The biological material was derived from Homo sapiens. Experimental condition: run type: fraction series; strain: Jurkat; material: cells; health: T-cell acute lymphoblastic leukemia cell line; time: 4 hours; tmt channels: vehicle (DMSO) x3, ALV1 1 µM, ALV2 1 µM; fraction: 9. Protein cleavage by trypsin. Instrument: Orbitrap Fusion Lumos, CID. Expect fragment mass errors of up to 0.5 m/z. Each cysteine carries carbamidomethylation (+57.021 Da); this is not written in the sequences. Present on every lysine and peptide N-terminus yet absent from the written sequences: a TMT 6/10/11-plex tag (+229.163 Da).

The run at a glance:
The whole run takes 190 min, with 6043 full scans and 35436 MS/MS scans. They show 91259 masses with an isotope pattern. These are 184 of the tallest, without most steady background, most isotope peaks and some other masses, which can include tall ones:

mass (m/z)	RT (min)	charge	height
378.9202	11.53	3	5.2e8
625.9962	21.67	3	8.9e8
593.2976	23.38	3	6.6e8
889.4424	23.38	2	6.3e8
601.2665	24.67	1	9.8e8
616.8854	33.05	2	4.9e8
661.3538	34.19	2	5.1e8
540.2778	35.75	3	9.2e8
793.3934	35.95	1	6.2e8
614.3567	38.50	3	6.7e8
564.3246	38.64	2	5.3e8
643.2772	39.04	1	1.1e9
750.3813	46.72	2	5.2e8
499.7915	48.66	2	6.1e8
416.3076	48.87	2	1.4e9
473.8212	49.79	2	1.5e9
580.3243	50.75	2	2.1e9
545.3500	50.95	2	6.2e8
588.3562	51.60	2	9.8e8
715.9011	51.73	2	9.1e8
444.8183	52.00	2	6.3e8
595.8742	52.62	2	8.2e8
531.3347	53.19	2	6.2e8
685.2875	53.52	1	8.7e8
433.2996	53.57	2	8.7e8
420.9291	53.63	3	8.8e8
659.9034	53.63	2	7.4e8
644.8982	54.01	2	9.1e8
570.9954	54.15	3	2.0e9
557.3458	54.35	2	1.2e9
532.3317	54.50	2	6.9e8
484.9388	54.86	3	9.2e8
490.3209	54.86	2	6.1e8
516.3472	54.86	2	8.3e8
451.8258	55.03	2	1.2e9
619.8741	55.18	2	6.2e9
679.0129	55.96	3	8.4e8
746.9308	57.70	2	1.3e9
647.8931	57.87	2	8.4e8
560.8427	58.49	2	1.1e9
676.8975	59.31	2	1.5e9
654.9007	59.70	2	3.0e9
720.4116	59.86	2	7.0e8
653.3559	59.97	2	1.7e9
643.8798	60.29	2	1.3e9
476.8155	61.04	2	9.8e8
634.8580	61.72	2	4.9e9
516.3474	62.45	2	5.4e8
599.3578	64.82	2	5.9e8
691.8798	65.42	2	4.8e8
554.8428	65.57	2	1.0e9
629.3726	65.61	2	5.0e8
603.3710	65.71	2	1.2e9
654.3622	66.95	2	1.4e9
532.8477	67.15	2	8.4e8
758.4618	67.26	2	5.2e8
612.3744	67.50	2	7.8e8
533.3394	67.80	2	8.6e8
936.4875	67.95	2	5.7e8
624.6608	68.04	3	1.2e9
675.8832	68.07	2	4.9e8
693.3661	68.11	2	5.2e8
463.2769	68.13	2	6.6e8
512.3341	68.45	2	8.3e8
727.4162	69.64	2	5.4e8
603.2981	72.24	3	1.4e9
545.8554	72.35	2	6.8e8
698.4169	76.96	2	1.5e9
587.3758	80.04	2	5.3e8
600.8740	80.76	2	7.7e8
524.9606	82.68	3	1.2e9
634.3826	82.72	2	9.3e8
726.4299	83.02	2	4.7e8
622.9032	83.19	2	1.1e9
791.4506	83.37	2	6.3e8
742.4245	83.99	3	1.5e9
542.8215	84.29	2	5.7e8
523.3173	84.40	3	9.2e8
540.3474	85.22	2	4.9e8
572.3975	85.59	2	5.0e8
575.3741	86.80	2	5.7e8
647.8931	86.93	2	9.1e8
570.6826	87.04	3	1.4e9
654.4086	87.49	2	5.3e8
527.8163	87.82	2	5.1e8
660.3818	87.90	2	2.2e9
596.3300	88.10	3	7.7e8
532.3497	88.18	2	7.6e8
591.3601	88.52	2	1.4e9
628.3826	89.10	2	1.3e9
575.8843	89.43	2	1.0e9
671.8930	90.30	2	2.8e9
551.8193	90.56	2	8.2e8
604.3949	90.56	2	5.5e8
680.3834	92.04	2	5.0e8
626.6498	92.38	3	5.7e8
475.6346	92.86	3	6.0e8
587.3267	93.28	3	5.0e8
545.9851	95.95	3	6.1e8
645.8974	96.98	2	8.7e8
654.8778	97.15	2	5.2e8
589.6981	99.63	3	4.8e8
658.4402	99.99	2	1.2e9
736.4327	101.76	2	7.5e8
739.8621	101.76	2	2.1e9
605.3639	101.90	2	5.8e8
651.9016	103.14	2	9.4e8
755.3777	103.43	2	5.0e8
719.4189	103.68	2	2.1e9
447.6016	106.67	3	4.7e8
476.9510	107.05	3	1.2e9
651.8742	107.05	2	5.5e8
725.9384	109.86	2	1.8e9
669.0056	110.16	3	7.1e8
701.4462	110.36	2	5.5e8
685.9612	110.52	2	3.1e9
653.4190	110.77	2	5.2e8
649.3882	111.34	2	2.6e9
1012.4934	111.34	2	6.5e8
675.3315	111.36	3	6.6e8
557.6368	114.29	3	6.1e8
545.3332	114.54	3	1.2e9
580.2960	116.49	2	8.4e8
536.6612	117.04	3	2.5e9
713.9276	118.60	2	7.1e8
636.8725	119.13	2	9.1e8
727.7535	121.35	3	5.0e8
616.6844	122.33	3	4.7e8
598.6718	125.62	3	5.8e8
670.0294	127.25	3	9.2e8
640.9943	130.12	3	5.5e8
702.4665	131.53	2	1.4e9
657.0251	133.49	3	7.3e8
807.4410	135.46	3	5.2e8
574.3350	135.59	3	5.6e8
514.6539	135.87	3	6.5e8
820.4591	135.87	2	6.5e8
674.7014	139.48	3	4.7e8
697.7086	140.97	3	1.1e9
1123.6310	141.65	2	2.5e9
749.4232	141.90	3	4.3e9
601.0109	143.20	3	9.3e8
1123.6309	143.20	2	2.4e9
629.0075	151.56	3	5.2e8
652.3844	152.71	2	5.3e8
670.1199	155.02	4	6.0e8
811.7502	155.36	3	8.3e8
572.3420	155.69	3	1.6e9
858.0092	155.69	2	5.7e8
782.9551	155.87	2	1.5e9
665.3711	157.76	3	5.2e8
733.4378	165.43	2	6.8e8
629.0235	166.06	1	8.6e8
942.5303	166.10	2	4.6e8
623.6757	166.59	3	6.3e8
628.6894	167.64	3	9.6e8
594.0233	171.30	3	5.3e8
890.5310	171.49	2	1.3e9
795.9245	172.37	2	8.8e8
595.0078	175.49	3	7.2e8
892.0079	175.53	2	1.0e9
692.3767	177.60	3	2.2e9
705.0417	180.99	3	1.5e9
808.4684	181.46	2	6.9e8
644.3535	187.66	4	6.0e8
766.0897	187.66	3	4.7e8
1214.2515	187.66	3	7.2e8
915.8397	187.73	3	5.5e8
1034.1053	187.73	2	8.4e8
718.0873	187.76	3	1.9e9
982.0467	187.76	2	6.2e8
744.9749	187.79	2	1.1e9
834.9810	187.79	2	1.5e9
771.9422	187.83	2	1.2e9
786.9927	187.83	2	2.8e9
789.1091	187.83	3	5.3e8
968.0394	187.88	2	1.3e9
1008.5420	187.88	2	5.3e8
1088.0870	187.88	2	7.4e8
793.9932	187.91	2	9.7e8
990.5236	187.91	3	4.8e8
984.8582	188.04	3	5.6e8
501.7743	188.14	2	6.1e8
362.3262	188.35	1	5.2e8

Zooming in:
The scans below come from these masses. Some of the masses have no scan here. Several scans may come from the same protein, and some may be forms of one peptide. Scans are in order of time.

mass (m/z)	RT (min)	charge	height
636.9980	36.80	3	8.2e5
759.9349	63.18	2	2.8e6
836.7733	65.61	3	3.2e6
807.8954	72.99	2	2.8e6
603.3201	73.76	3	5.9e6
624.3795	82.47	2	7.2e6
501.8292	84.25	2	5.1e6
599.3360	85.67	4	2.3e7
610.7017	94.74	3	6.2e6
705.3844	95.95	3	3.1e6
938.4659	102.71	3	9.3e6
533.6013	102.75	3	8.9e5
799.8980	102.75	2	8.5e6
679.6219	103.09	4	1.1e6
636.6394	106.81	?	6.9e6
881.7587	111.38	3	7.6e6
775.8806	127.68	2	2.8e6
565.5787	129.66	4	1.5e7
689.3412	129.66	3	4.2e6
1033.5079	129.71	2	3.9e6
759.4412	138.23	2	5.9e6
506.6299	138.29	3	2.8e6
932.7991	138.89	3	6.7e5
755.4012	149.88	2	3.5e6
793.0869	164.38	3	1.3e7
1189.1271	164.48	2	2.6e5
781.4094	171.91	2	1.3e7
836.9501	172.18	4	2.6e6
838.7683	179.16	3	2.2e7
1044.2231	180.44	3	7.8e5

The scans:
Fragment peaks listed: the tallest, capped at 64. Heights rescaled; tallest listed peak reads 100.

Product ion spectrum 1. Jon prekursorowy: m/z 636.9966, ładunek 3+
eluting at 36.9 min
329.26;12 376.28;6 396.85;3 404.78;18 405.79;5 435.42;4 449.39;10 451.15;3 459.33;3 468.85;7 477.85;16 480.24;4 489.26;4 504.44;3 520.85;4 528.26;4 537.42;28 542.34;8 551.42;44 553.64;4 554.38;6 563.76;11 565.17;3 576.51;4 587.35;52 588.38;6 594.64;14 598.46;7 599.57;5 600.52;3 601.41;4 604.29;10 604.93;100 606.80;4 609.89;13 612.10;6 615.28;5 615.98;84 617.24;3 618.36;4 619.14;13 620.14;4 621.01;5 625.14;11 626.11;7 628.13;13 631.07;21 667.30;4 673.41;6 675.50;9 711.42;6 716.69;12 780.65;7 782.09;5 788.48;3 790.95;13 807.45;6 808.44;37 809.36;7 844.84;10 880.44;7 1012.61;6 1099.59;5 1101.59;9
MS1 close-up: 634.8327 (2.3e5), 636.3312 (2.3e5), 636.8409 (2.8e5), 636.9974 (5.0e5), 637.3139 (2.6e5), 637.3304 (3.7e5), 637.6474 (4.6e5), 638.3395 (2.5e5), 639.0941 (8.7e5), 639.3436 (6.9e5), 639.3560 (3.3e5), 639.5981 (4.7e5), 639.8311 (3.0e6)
Peak assignments: no assignments
Top hit: none found

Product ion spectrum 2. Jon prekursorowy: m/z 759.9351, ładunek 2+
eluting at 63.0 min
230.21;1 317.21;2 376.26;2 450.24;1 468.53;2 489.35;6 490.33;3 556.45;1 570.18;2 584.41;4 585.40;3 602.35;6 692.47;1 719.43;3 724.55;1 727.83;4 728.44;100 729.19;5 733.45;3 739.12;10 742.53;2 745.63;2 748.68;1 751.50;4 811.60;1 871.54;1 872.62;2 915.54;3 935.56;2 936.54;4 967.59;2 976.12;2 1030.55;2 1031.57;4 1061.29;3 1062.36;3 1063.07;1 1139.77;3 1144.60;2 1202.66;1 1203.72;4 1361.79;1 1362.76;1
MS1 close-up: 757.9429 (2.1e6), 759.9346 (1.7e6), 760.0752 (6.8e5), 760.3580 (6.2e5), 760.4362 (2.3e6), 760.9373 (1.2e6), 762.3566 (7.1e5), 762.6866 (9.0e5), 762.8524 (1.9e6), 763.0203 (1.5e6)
Peak assignments:
376.26 → y(1)
489.35 → y(2)
935.56 → y(6)
317.21 → b(1)
584.41 → b(4)
915.54 → b(7)
1031.57 → y(7)-NH3
Top hit: SPGLPM[Oxidation]SDLK
Confidence: highly likely

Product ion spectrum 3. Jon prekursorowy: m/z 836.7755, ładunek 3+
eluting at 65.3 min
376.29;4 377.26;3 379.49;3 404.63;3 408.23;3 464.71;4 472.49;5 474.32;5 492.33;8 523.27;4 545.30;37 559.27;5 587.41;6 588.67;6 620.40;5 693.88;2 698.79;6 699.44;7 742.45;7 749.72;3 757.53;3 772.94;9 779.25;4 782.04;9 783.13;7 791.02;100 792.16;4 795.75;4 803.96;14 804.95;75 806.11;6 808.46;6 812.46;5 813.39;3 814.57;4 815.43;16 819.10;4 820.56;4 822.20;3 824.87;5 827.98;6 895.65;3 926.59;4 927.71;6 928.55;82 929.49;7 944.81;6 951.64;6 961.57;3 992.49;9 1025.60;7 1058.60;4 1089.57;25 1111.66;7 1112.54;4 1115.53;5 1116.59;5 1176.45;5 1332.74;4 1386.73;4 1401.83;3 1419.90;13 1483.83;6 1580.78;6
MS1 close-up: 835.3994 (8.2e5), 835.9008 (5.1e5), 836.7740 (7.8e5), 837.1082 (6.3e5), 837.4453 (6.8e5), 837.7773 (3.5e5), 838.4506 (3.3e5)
Peak assignments:
523.27 → y(4)
808.46 → y(7)
992.49 → y(9)
1089.57 → y(10)
545.30 → y(10) 2+
1386.73 → y(13)
1483.83 → y(14)
742.45 → y(14) 2+
1580.78 → y(15)
791.02 → y(15) 2+
559.27 → b(3)
815.43 → b(5)
928.55 → b(6)
1025.60 → b(7)
1332.74 → b(10)
1419.90 → b(11)
782.04 → y(15)-H2O 2+
1401.83 → b(11)-H2O
929.49 → b(6) iso1
Top hit: AEEQQLPPPLSPPSPSTPNHR
Confidence: almost certain

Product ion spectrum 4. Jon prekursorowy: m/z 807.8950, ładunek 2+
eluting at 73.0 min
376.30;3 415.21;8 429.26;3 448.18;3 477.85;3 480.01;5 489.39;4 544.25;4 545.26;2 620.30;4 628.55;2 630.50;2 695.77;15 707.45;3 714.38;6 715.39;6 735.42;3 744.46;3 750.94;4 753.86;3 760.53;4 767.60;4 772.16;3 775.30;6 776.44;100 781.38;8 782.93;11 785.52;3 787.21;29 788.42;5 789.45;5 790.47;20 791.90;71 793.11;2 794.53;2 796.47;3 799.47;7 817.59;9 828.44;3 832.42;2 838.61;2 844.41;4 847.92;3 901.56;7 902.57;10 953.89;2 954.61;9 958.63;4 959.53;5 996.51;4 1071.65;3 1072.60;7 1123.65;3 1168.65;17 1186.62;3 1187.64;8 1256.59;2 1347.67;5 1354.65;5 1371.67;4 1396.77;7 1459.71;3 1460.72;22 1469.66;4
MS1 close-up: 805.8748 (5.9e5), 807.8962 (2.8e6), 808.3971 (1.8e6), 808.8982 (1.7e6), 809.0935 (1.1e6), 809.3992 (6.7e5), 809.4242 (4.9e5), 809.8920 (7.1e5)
Peak assignments:
429.26 → y(3)
544.25 → y(4)
714.38 → y(6)
1256.59 → y(11)
620.30 → b(3)
901.56 → b(6)
958.63 → b(7)
1071.65 → b(8)
1186.62 → b(9)
1459.71 → b(11)
1168.65 → b(9)-H2O
760.53 → a(5)
Top hit: EM[Oxidation]NPALGIDCLH
Confidence: highly likely

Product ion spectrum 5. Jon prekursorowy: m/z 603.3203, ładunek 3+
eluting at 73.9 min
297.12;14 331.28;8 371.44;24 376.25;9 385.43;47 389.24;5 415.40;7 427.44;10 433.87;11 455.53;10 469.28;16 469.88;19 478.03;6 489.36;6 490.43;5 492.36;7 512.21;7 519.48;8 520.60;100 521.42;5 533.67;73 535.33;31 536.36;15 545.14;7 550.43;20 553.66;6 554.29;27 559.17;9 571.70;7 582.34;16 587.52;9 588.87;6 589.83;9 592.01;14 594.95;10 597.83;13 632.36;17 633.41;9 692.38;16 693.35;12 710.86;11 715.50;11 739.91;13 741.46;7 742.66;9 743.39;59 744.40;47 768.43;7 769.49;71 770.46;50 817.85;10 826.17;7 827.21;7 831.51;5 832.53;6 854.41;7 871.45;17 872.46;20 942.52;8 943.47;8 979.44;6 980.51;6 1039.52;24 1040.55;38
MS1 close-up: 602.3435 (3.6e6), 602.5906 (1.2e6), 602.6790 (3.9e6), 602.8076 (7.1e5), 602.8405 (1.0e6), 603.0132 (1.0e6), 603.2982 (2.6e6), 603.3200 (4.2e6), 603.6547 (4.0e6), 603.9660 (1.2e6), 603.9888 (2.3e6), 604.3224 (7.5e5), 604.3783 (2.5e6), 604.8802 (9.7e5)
Peak assignments:
331.28 → y(3)
743.39 → y(6)
871.45 → y(7)
942.52 → y(8)
1039.52 → y(9)
520.60 → y(9) 2+
588.87 → y(10) 2+
535.33 → b(3)
632.36 → b(4)
769.49 → b(5)
385.43 → b(5) 2+
433.87 → b(6) 2+
469.28 → b(7) 2+
533.67 → b(8) 2+
817.85 → b(13) 2+
854.41 → y(7)-NH3
741.46 → a(5)
536.36 → b(3) iso1
633.41 → b(4) iso1
Top hit: FSAPHPAQPWEGVR
Confidence: almost certain

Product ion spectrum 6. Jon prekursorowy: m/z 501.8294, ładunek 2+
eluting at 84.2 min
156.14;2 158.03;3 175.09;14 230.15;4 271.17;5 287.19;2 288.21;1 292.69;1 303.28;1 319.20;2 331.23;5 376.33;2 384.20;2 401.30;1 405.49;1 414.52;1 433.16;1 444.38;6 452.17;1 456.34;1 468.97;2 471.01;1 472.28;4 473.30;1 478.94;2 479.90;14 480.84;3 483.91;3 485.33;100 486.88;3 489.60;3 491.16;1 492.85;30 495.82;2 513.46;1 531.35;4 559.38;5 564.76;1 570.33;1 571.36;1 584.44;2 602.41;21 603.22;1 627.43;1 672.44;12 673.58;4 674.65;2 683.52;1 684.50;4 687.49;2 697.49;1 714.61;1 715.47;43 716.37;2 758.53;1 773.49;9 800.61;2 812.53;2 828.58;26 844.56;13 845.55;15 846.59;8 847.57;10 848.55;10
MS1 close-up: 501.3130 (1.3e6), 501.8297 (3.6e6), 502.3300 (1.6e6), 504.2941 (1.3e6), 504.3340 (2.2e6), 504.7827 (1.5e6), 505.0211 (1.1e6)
Peak assignments:
175.09 → y(1)
472.28 → y(4)
559.38 → y(5)
672.44 → y(6)
331.23 → b(1)
444.38 → b(2)
531.35 → b(3)
602.41 → b(4)
715.47 → b(5)
828.58 → b(6)
158.03 → y(1)-NH3
687.49 → a(5)
492.85 → p-H2O 2+
473.30 → y(4) iso1
603.22 → b(4) iso1
673.58 → y(6) iso1
716.37 → b(5) iso1
Top hit: TLSAILR
Confidence: almost certain

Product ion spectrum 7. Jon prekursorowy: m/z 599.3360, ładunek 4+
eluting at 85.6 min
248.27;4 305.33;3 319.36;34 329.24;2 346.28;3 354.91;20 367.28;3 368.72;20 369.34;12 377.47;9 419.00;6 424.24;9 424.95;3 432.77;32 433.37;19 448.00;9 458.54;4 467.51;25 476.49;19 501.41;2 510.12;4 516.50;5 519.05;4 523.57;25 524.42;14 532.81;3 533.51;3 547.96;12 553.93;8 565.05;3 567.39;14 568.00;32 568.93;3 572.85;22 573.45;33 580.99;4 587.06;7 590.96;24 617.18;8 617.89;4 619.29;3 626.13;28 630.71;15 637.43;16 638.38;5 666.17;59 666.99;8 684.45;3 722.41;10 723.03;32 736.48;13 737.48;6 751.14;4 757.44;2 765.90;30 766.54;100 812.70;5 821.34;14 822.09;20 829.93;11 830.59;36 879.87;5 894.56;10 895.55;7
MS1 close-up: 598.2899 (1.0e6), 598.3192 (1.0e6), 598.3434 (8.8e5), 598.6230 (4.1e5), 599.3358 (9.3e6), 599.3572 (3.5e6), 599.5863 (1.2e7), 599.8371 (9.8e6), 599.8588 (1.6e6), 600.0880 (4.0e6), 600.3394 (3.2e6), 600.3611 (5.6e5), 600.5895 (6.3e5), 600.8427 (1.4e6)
Peak assignments:
329.24 → y(3)
684.45 → y(6)
894.56 → y(8)
448.00 → y(8) 2+
572.85 → y(10) 2+
630.71 → y(11) 2+
666.17 → y(12) 2+
722.41 → y(13) 2+
765.90 → y(14) 2+
829.93 → y(15) 2+
367.28 → b(1)
424.24 → b(2)
637.43 → b(4)
319.36 → b(4) 2+
736.48 → b(5)
368.72 → b(5) 2+
432.77 → b(6) 2+
476.49 → b(7) 2+
626.13 → b(10) 2+
751.14 → b(12) 2+
638.38 → b(4) iso1
737.48 → b(5) iso1
895.55 → y(8) iso1
Top hit: HGVNVQSIADIHPIQVQPGR
Confidence: almost certain

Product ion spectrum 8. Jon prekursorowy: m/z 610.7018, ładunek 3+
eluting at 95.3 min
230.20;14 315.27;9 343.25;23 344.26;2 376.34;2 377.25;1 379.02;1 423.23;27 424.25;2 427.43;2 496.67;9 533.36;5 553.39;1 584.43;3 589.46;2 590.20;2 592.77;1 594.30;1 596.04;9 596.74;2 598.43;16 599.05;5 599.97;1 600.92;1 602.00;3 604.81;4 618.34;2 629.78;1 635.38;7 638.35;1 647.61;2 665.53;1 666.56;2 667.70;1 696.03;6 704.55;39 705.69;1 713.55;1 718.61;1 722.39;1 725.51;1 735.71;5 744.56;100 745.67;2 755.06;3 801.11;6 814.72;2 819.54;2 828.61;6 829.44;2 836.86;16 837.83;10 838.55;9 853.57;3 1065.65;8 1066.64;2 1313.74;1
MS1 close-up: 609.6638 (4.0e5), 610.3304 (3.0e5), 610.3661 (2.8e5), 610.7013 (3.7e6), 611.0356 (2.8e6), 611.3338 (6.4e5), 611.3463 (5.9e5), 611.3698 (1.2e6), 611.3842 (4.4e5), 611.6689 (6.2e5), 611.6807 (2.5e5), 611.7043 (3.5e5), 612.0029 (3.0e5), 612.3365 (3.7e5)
Peak assignments:
423.23 → y(3)
635.38 → y(5)
596.74 → y(8) 2+
744.56 → y(11) 2+
343.25 → b(1)
838.55 → b(6)
598.43 → b(7) 2+
704.55 → b(9) 2+
755.06 → b(10) 2+
828.61 → b(11) 2+
315.27 → a(1)
496.67 → y(6) 2+ or y(11) 3+
604.81 → p-H2O 3+
424.25 → y(3) iso1
Top hit: LPPTSLKPDTFR
Confidence: almost certain

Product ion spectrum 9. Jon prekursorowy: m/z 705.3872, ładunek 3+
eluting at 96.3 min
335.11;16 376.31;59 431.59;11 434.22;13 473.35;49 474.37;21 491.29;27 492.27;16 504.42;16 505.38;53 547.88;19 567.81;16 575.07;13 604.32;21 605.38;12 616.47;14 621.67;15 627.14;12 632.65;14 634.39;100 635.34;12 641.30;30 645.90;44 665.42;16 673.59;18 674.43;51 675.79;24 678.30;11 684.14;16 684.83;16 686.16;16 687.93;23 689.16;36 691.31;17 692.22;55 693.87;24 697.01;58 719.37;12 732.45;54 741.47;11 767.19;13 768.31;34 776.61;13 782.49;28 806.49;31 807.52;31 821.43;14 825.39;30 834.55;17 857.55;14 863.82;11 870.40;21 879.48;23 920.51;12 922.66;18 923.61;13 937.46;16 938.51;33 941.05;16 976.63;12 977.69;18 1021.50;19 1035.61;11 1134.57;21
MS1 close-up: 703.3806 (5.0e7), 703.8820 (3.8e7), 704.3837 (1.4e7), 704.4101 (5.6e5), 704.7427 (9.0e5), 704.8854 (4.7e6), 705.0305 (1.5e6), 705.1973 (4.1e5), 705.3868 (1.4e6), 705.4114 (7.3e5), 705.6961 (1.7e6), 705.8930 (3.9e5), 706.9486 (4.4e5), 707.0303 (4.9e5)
Peak assignments: no assignments
Top hit: no peptide assigned

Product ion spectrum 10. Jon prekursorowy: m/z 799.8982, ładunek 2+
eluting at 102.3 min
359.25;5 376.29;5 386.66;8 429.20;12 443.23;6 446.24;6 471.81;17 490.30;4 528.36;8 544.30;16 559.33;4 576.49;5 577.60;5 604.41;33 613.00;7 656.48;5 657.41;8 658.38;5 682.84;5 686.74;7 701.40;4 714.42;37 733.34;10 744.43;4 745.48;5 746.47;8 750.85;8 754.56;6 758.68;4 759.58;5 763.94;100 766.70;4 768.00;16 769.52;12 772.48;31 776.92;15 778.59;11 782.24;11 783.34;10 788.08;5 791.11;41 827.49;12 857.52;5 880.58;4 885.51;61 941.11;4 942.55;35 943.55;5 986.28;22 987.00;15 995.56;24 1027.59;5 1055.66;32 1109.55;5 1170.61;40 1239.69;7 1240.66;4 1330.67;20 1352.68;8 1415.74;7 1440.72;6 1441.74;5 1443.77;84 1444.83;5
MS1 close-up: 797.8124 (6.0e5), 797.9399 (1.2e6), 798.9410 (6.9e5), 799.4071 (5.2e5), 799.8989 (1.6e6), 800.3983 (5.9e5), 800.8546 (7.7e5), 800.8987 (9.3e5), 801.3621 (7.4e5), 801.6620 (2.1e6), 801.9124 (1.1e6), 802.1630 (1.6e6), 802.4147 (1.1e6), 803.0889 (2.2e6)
Against scan 4, this peptide measures about 15.99 Da lighter. Recurring here: scan 4's y(3), y(4) and y(6). Shifted by that mass: scan 4's b(3) to 604.41, b(6) to 885.51, b(7) to 942.55, b(8) to 1055.66, b(9) to 1170.61.
Peak assignments:
429.20 → y(3)
544.30 → y(4)
657.41 → y(5)
714.42 → y(6)
827.49 → y(7)
995.56 → y(9)
1109.55 → y(10)
359.25 → b(1)
490.30 → b(2)
604.41 → b(3)
701.40 → b(4)
772.48 → b(5)
885.51 → b(6)
942.55 → b(7)
1055.66 → b(8)
1170.61 → b(9)
1330.67 → b(10)
1443.77 → b(11)
880.58 → y(8)-H2O
754.56 → b(5)-H2O
576.49 → a(3)
744.43 → a(5)
857.52 → a(6)
1027.59 → a(8)
1415.74 → a(11)
791.11 → p-H2O 2+
943.55 → b(7) iso1
1444.83 → b(11) iso1
Top hit: EMNPALGIDCLH
Confidence: almost certain

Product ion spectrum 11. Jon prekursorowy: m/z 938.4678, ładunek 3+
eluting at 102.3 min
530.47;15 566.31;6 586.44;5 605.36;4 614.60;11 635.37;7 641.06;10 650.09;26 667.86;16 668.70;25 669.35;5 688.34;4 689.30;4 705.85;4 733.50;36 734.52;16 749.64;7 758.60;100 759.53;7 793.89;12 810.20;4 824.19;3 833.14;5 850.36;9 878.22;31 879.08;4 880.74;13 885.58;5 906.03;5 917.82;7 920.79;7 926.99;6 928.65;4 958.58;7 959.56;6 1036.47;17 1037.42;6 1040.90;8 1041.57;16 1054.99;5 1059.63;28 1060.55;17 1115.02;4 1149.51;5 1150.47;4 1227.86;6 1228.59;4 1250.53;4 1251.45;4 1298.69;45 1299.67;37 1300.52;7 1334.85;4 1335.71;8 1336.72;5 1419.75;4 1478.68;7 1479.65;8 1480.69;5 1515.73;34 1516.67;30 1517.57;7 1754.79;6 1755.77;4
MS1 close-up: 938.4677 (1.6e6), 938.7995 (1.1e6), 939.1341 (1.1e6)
Peak assignments:
635.37 → y(5)
850.36 → y(8)
1036.47 → y(10)
1149.51 → y(11)
1250.53 → y(12)
1515.73 → y(15)
758.60 → y(15) 2+
793.89 → y(16) 2+
1754.79 → y(18)
878.22 → y(18) 2+
928.65 → y(19) 2+
586.44 → b(4)
733.50 → b(5)
958.58 → b(7)
1059.63 → b(8)
530.47 → b(8) 2+
614.60 → b(10) 2+
1298.69 → b(11)
650.09 → b(11) 2+
833.14 → b(15) 2+
688.34 → y(6)-H2O
880.74 → b(16)-H2O 2+
734.52 → b(5) iso1
1037.42 → y(10) iso1
1060.55 → b(8) iso1
1150.47 → y(11) iso1
1299.67 → b(11) iso1
1516.67 → y(15) iso1
1755.77 → y(18) iso1
Top hit: TPSAFPQTPAAPPATLGEGSADTEDR
Confidence: almost certain

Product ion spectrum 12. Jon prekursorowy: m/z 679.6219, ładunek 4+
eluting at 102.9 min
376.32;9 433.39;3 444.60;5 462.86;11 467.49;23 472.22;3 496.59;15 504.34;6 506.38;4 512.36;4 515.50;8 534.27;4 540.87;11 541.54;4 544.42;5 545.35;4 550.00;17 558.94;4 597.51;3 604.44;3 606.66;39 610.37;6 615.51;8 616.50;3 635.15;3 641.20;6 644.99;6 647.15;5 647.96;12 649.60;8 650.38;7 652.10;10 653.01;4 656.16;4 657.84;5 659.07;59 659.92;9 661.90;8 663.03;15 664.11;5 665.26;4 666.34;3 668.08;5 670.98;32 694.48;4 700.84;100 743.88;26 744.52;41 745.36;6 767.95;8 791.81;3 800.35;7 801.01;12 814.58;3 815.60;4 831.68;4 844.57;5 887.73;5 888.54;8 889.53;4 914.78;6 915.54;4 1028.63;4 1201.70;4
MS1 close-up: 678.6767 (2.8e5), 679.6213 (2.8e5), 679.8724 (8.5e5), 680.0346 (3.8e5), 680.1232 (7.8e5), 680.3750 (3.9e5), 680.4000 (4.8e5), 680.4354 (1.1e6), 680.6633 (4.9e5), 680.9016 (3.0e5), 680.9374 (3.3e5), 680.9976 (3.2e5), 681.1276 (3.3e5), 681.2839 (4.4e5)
Peak assignments:
376.32 → y(1)
888.54 → y(5)
652.10 → y(7) 2+
700.84 → y(8) 2+
743.88 → y(9) 2+
496.59 → y(9) 3+
887.73 → y(12) 2+
694.48 → b(4)
515.50 → b(7) 2+
615.51 → b(9) 2+
659.07 → b(10) 2+
606.66 → b(9)-H2O 2+
889.53 → y(5) iso1
Top hit: SFTETM[Oxidation]SSLSPGKPWQTK
Confidence: almost certain

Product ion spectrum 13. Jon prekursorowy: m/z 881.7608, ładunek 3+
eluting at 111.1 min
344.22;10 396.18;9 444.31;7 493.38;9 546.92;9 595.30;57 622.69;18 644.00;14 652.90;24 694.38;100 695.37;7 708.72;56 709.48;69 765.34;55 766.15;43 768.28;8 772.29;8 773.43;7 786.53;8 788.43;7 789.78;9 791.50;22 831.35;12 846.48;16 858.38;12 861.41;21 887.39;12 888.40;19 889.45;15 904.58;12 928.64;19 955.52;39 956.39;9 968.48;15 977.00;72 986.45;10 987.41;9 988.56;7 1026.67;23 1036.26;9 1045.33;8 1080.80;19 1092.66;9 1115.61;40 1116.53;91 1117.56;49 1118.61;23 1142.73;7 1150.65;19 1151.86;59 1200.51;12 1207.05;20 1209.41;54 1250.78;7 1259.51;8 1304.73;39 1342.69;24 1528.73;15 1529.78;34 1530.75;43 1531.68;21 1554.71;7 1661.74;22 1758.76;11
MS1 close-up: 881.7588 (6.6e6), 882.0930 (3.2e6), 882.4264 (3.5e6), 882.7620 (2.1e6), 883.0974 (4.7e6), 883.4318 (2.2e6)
Peak assignments:
344.22 → y(3)
1115.61 → y(12)
1529.78 → y(16)
786.53 → b(6)
986.45 → b(8)
708.72 → b(12) 2+
1528.73 → b(13)
765.34 → b(13) 2+
1150.65 → b(22) 2+
768.28 → b(6)-H2O
968.48 → b(8)-H2O
887.39 → a(7)
Top hit: QASAAQEAQEDGLPDTSSAAAADPL
Confidence: about even

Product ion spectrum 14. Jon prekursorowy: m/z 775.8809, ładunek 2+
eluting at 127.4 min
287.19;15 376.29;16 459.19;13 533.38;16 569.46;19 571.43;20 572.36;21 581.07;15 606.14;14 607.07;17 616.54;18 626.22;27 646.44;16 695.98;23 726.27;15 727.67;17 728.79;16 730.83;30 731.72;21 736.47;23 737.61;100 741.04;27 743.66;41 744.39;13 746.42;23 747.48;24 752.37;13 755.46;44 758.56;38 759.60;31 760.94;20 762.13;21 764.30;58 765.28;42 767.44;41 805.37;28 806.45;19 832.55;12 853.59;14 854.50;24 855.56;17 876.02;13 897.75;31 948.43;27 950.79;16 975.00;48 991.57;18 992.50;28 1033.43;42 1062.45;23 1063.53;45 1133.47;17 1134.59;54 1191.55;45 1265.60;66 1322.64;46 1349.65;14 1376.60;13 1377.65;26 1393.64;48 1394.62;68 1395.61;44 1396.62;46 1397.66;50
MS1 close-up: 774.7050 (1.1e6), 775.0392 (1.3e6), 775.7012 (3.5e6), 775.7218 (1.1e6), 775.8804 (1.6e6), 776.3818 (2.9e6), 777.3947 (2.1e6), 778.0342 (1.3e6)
Peak assignments:
746.42 → y(6)
287.19 → b(1)
805.37 → b(6)
991.57 → b(7)
1062.45 → b(8)
1133.47 → b(9)
1376.60 → b(11)
806.45 → b(6) iso1
Top hit: GPGCGFWAAGWR
Confidence: highly likely

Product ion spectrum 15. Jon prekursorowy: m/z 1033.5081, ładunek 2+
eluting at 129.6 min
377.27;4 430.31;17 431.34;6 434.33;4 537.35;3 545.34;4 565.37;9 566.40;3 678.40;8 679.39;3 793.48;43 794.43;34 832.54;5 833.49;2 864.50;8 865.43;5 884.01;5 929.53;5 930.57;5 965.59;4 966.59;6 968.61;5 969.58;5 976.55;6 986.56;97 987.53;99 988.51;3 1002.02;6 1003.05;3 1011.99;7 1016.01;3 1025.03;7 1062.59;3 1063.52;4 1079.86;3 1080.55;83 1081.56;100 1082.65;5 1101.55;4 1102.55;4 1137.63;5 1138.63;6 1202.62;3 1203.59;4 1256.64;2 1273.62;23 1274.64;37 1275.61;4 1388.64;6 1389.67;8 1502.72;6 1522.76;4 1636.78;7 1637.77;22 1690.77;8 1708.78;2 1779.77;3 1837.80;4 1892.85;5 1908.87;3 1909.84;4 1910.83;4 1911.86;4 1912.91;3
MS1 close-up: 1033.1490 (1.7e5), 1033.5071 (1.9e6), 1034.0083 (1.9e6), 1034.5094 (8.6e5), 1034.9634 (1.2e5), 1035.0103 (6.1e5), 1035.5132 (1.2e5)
Peak assignments:
430.31 → y(4)
545.34 → y(5)
832.54 → y(8)
929.53 → y(9)
986.56 → y(10)
1101.55 → y(11)
1202.62 → y(12)
1273.62 → y(13)
1388.64 → y(14)
377.27 → b(1)
434.33 → b(2)
565.37 → b(3)
678.40 → b(4)
793.48 → b(5)
864.50 → b(6)
965.59 → b(7)
1080.55 → b(8)
1137.63 → b(9)
1636.78 → b(14)
968.61 → y(10)-H2O
1256.64 → y(13)-NH3
1062.59 → b(8)-H2O
1063.52 → b(8)-NH3
1690.77 → b(15)-NH3
537.35 → a(3)
431.34 → y(4) iso1
566.40 → b(3) iso1
679.39 → b(4) iso1
833.49 → y(8) iso1
865.43 → b(6) iso1
1102.55 → y(11) iso1
Top hit: FGMLDATDGPGTEDAALR
Confidence: almost certain

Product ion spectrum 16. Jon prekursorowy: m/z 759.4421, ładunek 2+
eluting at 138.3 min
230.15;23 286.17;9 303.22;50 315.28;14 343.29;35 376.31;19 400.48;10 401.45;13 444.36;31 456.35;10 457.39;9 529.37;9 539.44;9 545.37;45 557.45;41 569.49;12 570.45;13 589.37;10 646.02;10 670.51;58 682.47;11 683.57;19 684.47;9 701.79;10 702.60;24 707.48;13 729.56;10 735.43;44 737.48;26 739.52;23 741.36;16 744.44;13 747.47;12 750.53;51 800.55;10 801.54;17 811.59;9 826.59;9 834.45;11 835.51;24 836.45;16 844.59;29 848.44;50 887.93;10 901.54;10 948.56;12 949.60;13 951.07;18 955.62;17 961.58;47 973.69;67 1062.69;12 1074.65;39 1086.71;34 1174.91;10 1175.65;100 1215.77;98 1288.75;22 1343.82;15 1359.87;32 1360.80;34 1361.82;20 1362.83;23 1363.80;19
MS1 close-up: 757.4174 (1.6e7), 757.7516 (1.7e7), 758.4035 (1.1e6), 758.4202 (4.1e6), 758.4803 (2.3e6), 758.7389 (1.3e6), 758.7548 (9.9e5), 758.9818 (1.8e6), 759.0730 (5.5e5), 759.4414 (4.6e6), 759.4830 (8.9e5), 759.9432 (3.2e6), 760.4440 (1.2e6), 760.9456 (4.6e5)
Peak assignments:
303.22 → y(2)
545.37 → y(4)
848.44 → y(7)
961.58 → y(8)
1074.65 → y(9)
1175.65 → y(10)
343.29 → b(1)
444.36 → b(2)
557.45 → b(3)
670.51 → b(4)
844.59 → b(6)
973.69 → b(7)
1086.71 → b(8)
1215.77 → b(9)
1343.82 → b(10)
286.17 → y(2)-NH3
744.44 → y(6)-NH3
539.44 → b(3)-H2O
739.52 → b(5)-H2O
826.59 → b(6)-H2O
955.62 → b(7)-H2O
315.28 → a(1)
529.37 → a(3)
729.56 → a(5)
750.53 → p-H2O 2+
Top hit: LTLLSSELEQR
Confidence: almost certain

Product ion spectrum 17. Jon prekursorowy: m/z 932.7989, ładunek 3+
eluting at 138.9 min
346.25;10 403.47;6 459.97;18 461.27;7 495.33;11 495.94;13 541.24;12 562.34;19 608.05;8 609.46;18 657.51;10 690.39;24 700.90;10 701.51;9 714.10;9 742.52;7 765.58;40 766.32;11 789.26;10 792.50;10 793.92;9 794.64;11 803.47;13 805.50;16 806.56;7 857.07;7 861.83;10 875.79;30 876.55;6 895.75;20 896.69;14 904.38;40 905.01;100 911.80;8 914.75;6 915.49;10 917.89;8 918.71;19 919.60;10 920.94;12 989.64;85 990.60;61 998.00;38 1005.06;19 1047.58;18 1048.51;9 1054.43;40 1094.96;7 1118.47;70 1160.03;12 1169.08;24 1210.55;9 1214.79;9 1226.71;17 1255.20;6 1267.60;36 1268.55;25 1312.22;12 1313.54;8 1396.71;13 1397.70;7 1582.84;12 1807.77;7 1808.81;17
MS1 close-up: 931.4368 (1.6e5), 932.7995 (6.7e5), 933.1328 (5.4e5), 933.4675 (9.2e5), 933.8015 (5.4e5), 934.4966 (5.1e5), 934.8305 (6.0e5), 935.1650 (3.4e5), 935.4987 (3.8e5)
Peak assignments:
346.25 → y(3)
461.27 → y(4)
562.34 → y(5)
690.39 → y(6)
803.47 → y(7)
1047.58 → y(9)
1210.55 → y(10)
1267.60 → y(11)
1396.71 → y(12)
1582.84 → y(13)
1807.77 → y(15)
904.38 → y(15) 2+
1094.96 → y(19) 2+
609.46 → b(3)
805.50 → b(5)
403.47 → b(5) 2+
918.71 → b(6)
459.97 → b(6) 2+
989.64 → b(7)
495.33 → b(7) 2+
1214.79 → b(9)
608.05 → b(9) 2+
700.90 → b(10) 2+
765.58 → b(11) 2+
793.92 → b(12) 2+
875.79 → b(13) 2+
1054.43 → b(16) 2+
1118.47 → b(17) 2+
1169.08 → b(18) 2+
915.49 → y(8)-NH3
806.56 → b(5) iso1
919.60 → b(6) iso1
990.60 → b(7) iso1
1048.51 → y(9) iso1
1268.55 → y(11) iso1
1397.70 → y(12) iso1
Top hit: HELPVLAPQWEGYDELQTDGNR
Confidence: almost certain

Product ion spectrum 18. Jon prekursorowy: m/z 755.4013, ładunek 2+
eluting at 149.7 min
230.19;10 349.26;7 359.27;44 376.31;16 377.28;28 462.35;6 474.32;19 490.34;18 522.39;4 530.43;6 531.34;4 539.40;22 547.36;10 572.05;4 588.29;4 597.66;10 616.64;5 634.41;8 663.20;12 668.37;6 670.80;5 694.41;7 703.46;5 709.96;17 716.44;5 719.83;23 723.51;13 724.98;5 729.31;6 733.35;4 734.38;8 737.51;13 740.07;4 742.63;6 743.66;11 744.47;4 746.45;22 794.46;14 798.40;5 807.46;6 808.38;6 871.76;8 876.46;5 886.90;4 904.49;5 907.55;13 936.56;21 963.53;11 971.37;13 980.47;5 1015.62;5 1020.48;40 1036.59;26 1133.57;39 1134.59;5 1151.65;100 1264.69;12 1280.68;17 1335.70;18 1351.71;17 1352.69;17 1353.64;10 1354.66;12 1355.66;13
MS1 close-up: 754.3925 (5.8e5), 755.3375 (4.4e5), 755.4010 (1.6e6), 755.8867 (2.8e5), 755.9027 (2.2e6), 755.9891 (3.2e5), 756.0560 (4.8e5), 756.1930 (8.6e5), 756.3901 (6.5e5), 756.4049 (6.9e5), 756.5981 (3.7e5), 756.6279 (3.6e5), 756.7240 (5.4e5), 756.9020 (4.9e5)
Peak assignments:
359.27 → y(3)
474.32 → y(4)
716.44 → y(6)
876.46 → y(7)
963.53 → y(8)
1020.48 → y(9)
1133.57 → y(10)
377.28 → b(1)
490.34 → b(2)
547.36 → b(3)
634.41 → b(4)
794.46 → b(5)
907.55 → b(6)
1036.59 → b(7)
1151.65 → b(8)
1264.69 → b(9)
1335.70 → b(10)
349.26 → a(1)
462.35 → a(2)
746.45 → p-H2O 2+
Top hit: FLGSCLEDLAR
Confidence: almost certain

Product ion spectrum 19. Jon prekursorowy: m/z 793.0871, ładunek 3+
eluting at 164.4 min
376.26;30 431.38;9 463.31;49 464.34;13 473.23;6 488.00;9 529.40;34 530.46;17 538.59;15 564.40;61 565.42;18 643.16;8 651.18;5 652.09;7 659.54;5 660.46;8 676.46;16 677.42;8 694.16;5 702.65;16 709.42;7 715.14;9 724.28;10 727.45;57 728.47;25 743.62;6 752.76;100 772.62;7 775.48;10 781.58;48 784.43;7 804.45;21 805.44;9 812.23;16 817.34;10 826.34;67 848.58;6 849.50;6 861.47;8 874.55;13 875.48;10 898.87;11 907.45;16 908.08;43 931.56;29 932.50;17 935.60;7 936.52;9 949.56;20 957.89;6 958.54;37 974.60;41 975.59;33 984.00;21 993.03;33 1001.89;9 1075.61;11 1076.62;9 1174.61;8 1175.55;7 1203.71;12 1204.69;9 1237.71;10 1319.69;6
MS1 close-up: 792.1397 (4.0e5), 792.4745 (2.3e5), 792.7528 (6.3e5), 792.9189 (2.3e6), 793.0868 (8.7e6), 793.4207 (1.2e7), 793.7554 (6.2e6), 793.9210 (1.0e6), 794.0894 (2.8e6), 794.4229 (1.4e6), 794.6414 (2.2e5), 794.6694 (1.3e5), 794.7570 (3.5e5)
Peak assignments:
376.26 → y(1)
463.31 → y(2)
564.40 → y(3)
727.45 → y(4)
874.55 → y(5)
931.56 → y(6)
1174.61 → y(8)
652.09 → y(9) 2+
702.65 → y(10) 2+
529.40 → b(3)
676.46 → b(4)
804.45 → b(5)
861.47 → b(6)
431.38 → b(6) 2+
974.60 → b(7)
488.00 → b(7) 2+
1075.61 → b(8)
538.59 → b(8) 2+
1203.71 → b(9)
724.28 → b(11) 2+
752.76 → b(12) 2+
826.34 → b(13) 2+
907.45 → b(14) 2+
957.89 → b(15) 2+
1001.89 → b(16) 2+
709.42 → y(4)-H2O
715.14 → b(11)-H2O 2+
743.62 → b(12)-H2O 2+
464.34 → y(2) iso1
565.42 → y(3) iso1
677.42 → b(4) iso1
728.47 → y(4) iso1
805.44 → b(5) iso1
932.50 → y(6) iso1
975.59 → b(7) iso1
1076.62 → b(8) iso1
1175.55 → y(8) iso1
1204.69 → b(9) iso1
Top hit: DAIFQGLTQDQGFYTSK
Confidence: almost certain

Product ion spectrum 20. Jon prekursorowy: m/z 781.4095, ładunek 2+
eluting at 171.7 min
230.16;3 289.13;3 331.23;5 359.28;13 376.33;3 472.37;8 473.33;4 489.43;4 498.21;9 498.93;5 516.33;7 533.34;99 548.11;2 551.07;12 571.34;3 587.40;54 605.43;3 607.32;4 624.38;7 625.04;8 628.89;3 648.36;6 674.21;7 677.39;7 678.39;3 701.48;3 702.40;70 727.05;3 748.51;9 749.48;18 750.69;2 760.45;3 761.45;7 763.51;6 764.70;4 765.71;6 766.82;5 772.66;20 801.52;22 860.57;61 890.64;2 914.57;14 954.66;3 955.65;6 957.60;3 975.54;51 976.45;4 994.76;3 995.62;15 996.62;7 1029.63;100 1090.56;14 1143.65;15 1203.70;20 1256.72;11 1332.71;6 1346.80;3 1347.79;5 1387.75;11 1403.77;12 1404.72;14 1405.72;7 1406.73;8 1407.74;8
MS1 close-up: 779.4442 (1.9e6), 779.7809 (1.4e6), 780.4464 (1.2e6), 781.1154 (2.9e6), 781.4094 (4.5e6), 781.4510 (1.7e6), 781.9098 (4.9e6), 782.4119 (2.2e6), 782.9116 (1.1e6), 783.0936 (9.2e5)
Peak assignments:
533.34 → y(4)
648.36 → y(5)
761.45 → y(6)
860.57 → y(7)
975.54 → y(8)
1090.56 → y(9)
1203.70 → y(10)
359.28 → b(1)
472.37 → b(2)
587.40 → b(3)
702.40 → b(4)
801.52 → b(5)
914.57 → b(6)
1029.63 → b(7)
1143.65 → b(8)
1256.72 → b(9)
1387.75 → b(10)
289.13 → y(2)-NH3
516.33 → y(4)-NH3
957.60 → y(8)-H2O
331.23 → a(1)
772.66 → p-H2O 2+
976.45 → y(8) iso1
Top hit: ELDDVIDNIMR
Confidence: almost certain

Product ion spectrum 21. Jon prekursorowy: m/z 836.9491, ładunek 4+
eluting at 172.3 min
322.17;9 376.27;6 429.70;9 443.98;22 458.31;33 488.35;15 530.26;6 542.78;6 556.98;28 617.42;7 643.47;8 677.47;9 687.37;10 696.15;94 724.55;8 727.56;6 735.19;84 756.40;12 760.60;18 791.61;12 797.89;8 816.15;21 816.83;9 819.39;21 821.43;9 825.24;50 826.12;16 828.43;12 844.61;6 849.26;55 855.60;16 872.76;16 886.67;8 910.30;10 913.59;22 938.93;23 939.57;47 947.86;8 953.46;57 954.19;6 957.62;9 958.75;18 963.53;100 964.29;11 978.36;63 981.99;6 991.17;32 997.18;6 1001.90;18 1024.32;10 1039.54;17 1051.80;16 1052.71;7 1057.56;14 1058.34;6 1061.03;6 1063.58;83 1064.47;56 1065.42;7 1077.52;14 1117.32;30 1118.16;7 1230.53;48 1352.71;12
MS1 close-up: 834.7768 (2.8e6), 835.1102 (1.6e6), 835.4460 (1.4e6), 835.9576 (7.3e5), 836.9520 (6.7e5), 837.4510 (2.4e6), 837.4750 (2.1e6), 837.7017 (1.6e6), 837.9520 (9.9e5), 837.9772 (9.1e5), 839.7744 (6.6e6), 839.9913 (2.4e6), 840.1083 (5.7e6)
Peak assignments:
488.35 → y(4)
617.42 → y(5)
844.61 → y(7)
958.75 → y(8)
696.15 → y(11) 2+
760.60 → y(12) 2+
825.24 → y(13) 2+
938.93 → y(15) 2+
1117.32 → y(18) 2+
1230.53 → y(20) 2+
963.53 → y(22) 3+
1001.90 → y(23) 3+
458.31 → b(2)
886.67 → b(4)
443.98 → b(4) 2+
556.98 → b(6) 2+
677.47 → b(8) 2+
735.19 → b(9) 2+
791.61 → b(10) 2+
849.26 → b(11) 2+
913.59 → b(12) 2+
978.36 → b(13) 2+
872.76 → b(18) 3+
910.30 → b(19) 3+
953.46 → b(20) 3+
991.17 → b(21) 3+
816.15 → y(13)-H2O 2+
1051.80 → b(14) 2+ or y(17)-H2O 2+
Top hit: LDAKPELQDLDEEFRENNIEIVTR
Confidence: almost certain

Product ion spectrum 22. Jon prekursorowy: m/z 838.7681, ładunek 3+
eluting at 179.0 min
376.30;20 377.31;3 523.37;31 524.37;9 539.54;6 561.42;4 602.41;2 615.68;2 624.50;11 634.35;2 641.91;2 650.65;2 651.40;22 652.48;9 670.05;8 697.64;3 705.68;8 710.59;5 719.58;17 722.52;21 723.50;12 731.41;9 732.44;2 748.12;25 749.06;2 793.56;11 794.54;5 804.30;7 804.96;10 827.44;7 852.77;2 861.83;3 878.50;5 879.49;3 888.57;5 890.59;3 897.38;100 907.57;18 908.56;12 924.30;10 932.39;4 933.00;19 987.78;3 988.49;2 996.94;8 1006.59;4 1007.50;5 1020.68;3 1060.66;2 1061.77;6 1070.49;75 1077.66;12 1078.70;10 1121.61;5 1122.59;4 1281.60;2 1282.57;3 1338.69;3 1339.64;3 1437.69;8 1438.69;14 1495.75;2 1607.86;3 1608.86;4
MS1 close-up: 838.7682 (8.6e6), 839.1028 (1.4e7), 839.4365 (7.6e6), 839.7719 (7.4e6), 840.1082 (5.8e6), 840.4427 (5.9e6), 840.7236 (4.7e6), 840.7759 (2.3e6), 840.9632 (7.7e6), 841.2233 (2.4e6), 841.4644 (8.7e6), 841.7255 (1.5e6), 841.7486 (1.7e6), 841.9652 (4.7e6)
Peak assignments:
376.30 → y(1)
523.37 → y(2)
651.40 → y(3)
722.52 → y(4)
793.56 → y(5)
907.57 → y(6)
1020.68 → y(7)
1077.66 → y(8)
539.54 → y(8) 2+
697.64 → y(11) 2+
602.41 → b(3)
731.41 → b(4)
878.50 → b(5)
1006.59 → b(6)
1121.61 → b(7)
1281.60 → b(8)
1338.69 → b(9)
670.05 → b(9) 2+
1437.69 → b(10)
719.58 → b(10) 2+
748.12 → b(11) 2+
1607.86 → b(12)
897.38 → b(14) 2+
932.39 → b(15) 2+
996.94 → b(16) 2+
1070.49 → b(17) 2+
634.35 → y(3)-NH3
890.59 → y(6)-NH3
1060.66 → y(8)-NH3
988.49 → b(6)-H2O
377.31 → y(1) iso1
524.37 → y(2) iso1
652.48 → y(3) iso1
723.50 → y(4) iso1
732.44 → b(4) iso1
794.54 → y(5) iso1
879.49 → b(5) iso1
908.56 → y(6) iso1
1078.70 → y(8) iso1
1122.59 → b(7) iso1
1339.64 → b(9) iso1
Top hit: VCLEFQDCGVGLNAAQFK
Confidence: almost certain

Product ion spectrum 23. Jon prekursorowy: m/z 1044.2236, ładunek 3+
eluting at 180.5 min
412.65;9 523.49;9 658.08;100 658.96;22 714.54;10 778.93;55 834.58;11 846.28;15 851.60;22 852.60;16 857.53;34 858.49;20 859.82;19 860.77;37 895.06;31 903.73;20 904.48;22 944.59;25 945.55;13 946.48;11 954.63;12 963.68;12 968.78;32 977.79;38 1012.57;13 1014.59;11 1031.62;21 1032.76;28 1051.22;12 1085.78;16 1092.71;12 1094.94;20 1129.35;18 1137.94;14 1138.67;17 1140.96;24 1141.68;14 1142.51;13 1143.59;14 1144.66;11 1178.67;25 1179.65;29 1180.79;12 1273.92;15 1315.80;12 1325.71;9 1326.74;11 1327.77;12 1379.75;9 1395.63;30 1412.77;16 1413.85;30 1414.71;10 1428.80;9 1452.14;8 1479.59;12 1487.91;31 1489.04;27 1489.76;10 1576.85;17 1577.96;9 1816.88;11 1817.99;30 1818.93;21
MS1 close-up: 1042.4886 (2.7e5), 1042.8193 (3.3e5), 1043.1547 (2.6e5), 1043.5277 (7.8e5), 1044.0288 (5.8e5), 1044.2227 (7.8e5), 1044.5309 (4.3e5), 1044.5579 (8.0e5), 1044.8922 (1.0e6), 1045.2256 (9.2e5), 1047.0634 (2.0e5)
Peak assignments:
857.53 → y(8)
944.59 → y(9)
1031.62 → y(10)
1178.67 → y(11)
1325.71 → y(12)
1412.77 → y(13)
1816.88 → y(16)
1140.96 → y(21) 2+
851.60 → b(6)
523.49 → b(8) 2+
658.08 → b(11) 2+
714.54 → b(12) 2+
778.93 → b(13) 2+
903.73 → b(15) 2+
1137.94 → b(19) 2+
1014.59 → y(10)-NH3
834.58 → b(6)-NH3
858.49 → y(8) iso1
945.55 → y(9) iso1
Top hit: LSRPPAPPPGDLQYSFFSSPSLANSIR
Confidence: highly likely

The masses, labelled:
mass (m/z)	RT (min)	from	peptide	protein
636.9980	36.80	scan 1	unknown	-
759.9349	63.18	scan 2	SPGLPM[Oxidation]SDLK	MPRIP
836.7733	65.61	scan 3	AEEQQLPPPLSPPSPSTPNHR	MPRIP
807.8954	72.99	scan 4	EM[Oxidation]NPALGIDCLH	CCT5
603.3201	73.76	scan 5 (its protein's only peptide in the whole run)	FSAPHPAQPWEGVR	CES3 (rests on one peptide)
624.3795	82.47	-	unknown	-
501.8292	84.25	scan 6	TLSAILR	RPP14
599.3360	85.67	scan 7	HGVNVQSIADIHPIQVQPGR	PHKA2
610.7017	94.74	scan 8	LPPTSLKPDTFR	COMMD5
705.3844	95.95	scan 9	unknown	-
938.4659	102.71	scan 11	TPSAFPQTPAAPPATLGEGSADTEDR	EHMT1
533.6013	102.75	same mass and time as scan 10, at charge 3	EMNPALGIDCLH	CCT5
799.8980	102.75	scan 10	EMNPALGIDCLH	CCT5
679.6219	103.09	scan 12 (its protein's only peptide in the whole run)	SFTETM[Oxidation]SSLSPGKPWQTK	MYG1 (rests on one peptide)
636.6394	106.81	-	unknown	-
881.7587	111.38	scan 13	QASAAQEAQEDGLPDTSSAAAADPL (uncertain)	EHMT1, if the peptide is right
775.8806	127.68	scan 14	GPGCGFWAAGWR	PRPF8
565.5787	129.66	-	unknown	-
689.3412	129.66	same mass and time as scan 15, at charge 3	FGMLDATDGPGTEDAALR	MPRIP
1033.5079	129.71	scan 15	FGMLDATDGPGTEDAALR	MPRIP
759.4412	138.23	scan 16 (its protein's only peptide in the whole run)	LTLLSSELEQR	CCDC92 (rests on one peptide)
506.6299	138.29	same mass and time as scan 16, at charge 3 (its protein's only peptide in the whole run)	LTLLSSELEQR	CCDC92 (rests on one peptide)
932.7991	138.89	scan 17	HELPVLAPQWEGYDELQTDGNR	BID
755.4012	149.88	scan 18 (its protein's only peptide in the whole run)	FLGSCLEDLAR	ZCCHC2 (rests on one peptide)
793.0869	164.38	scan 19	DAIFQGLTQDQGFYTSK	DPYD
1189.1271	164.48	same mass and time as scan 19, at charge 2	DAIFQGLTQDQGFYTSK	DPYD
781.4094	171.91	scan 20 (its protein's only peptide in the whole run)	ELDDVIDNIMR	TFEB (rests on one peptide)
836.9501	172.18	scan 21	LDAKPELQDLDEEFRENNIEIVTR	WASHC5
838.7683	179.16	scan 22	VCLEFQDCGVGLNAAQFK	RPP14
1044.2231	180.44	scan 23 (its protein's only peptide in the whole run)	LSRPPAPPPGDLQYSFFSSPSLANSIR	AHDC1 (rests on one peptide)

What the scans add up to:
- Scans 2, 3 and 15: 3 peptides of Myosin phosphatase Rho-interacting protein (MPRIP, Q6WCQ1). These scans cover residues 279-299, 596-613 and 619-628 of its 1025 residues.
- Scans 6 and 22: 2 peptides of Ribonuclease P protein subunit p14 (RPP14, O95059). These scans cover residues 24-41 and 70-76 of its 124 residues.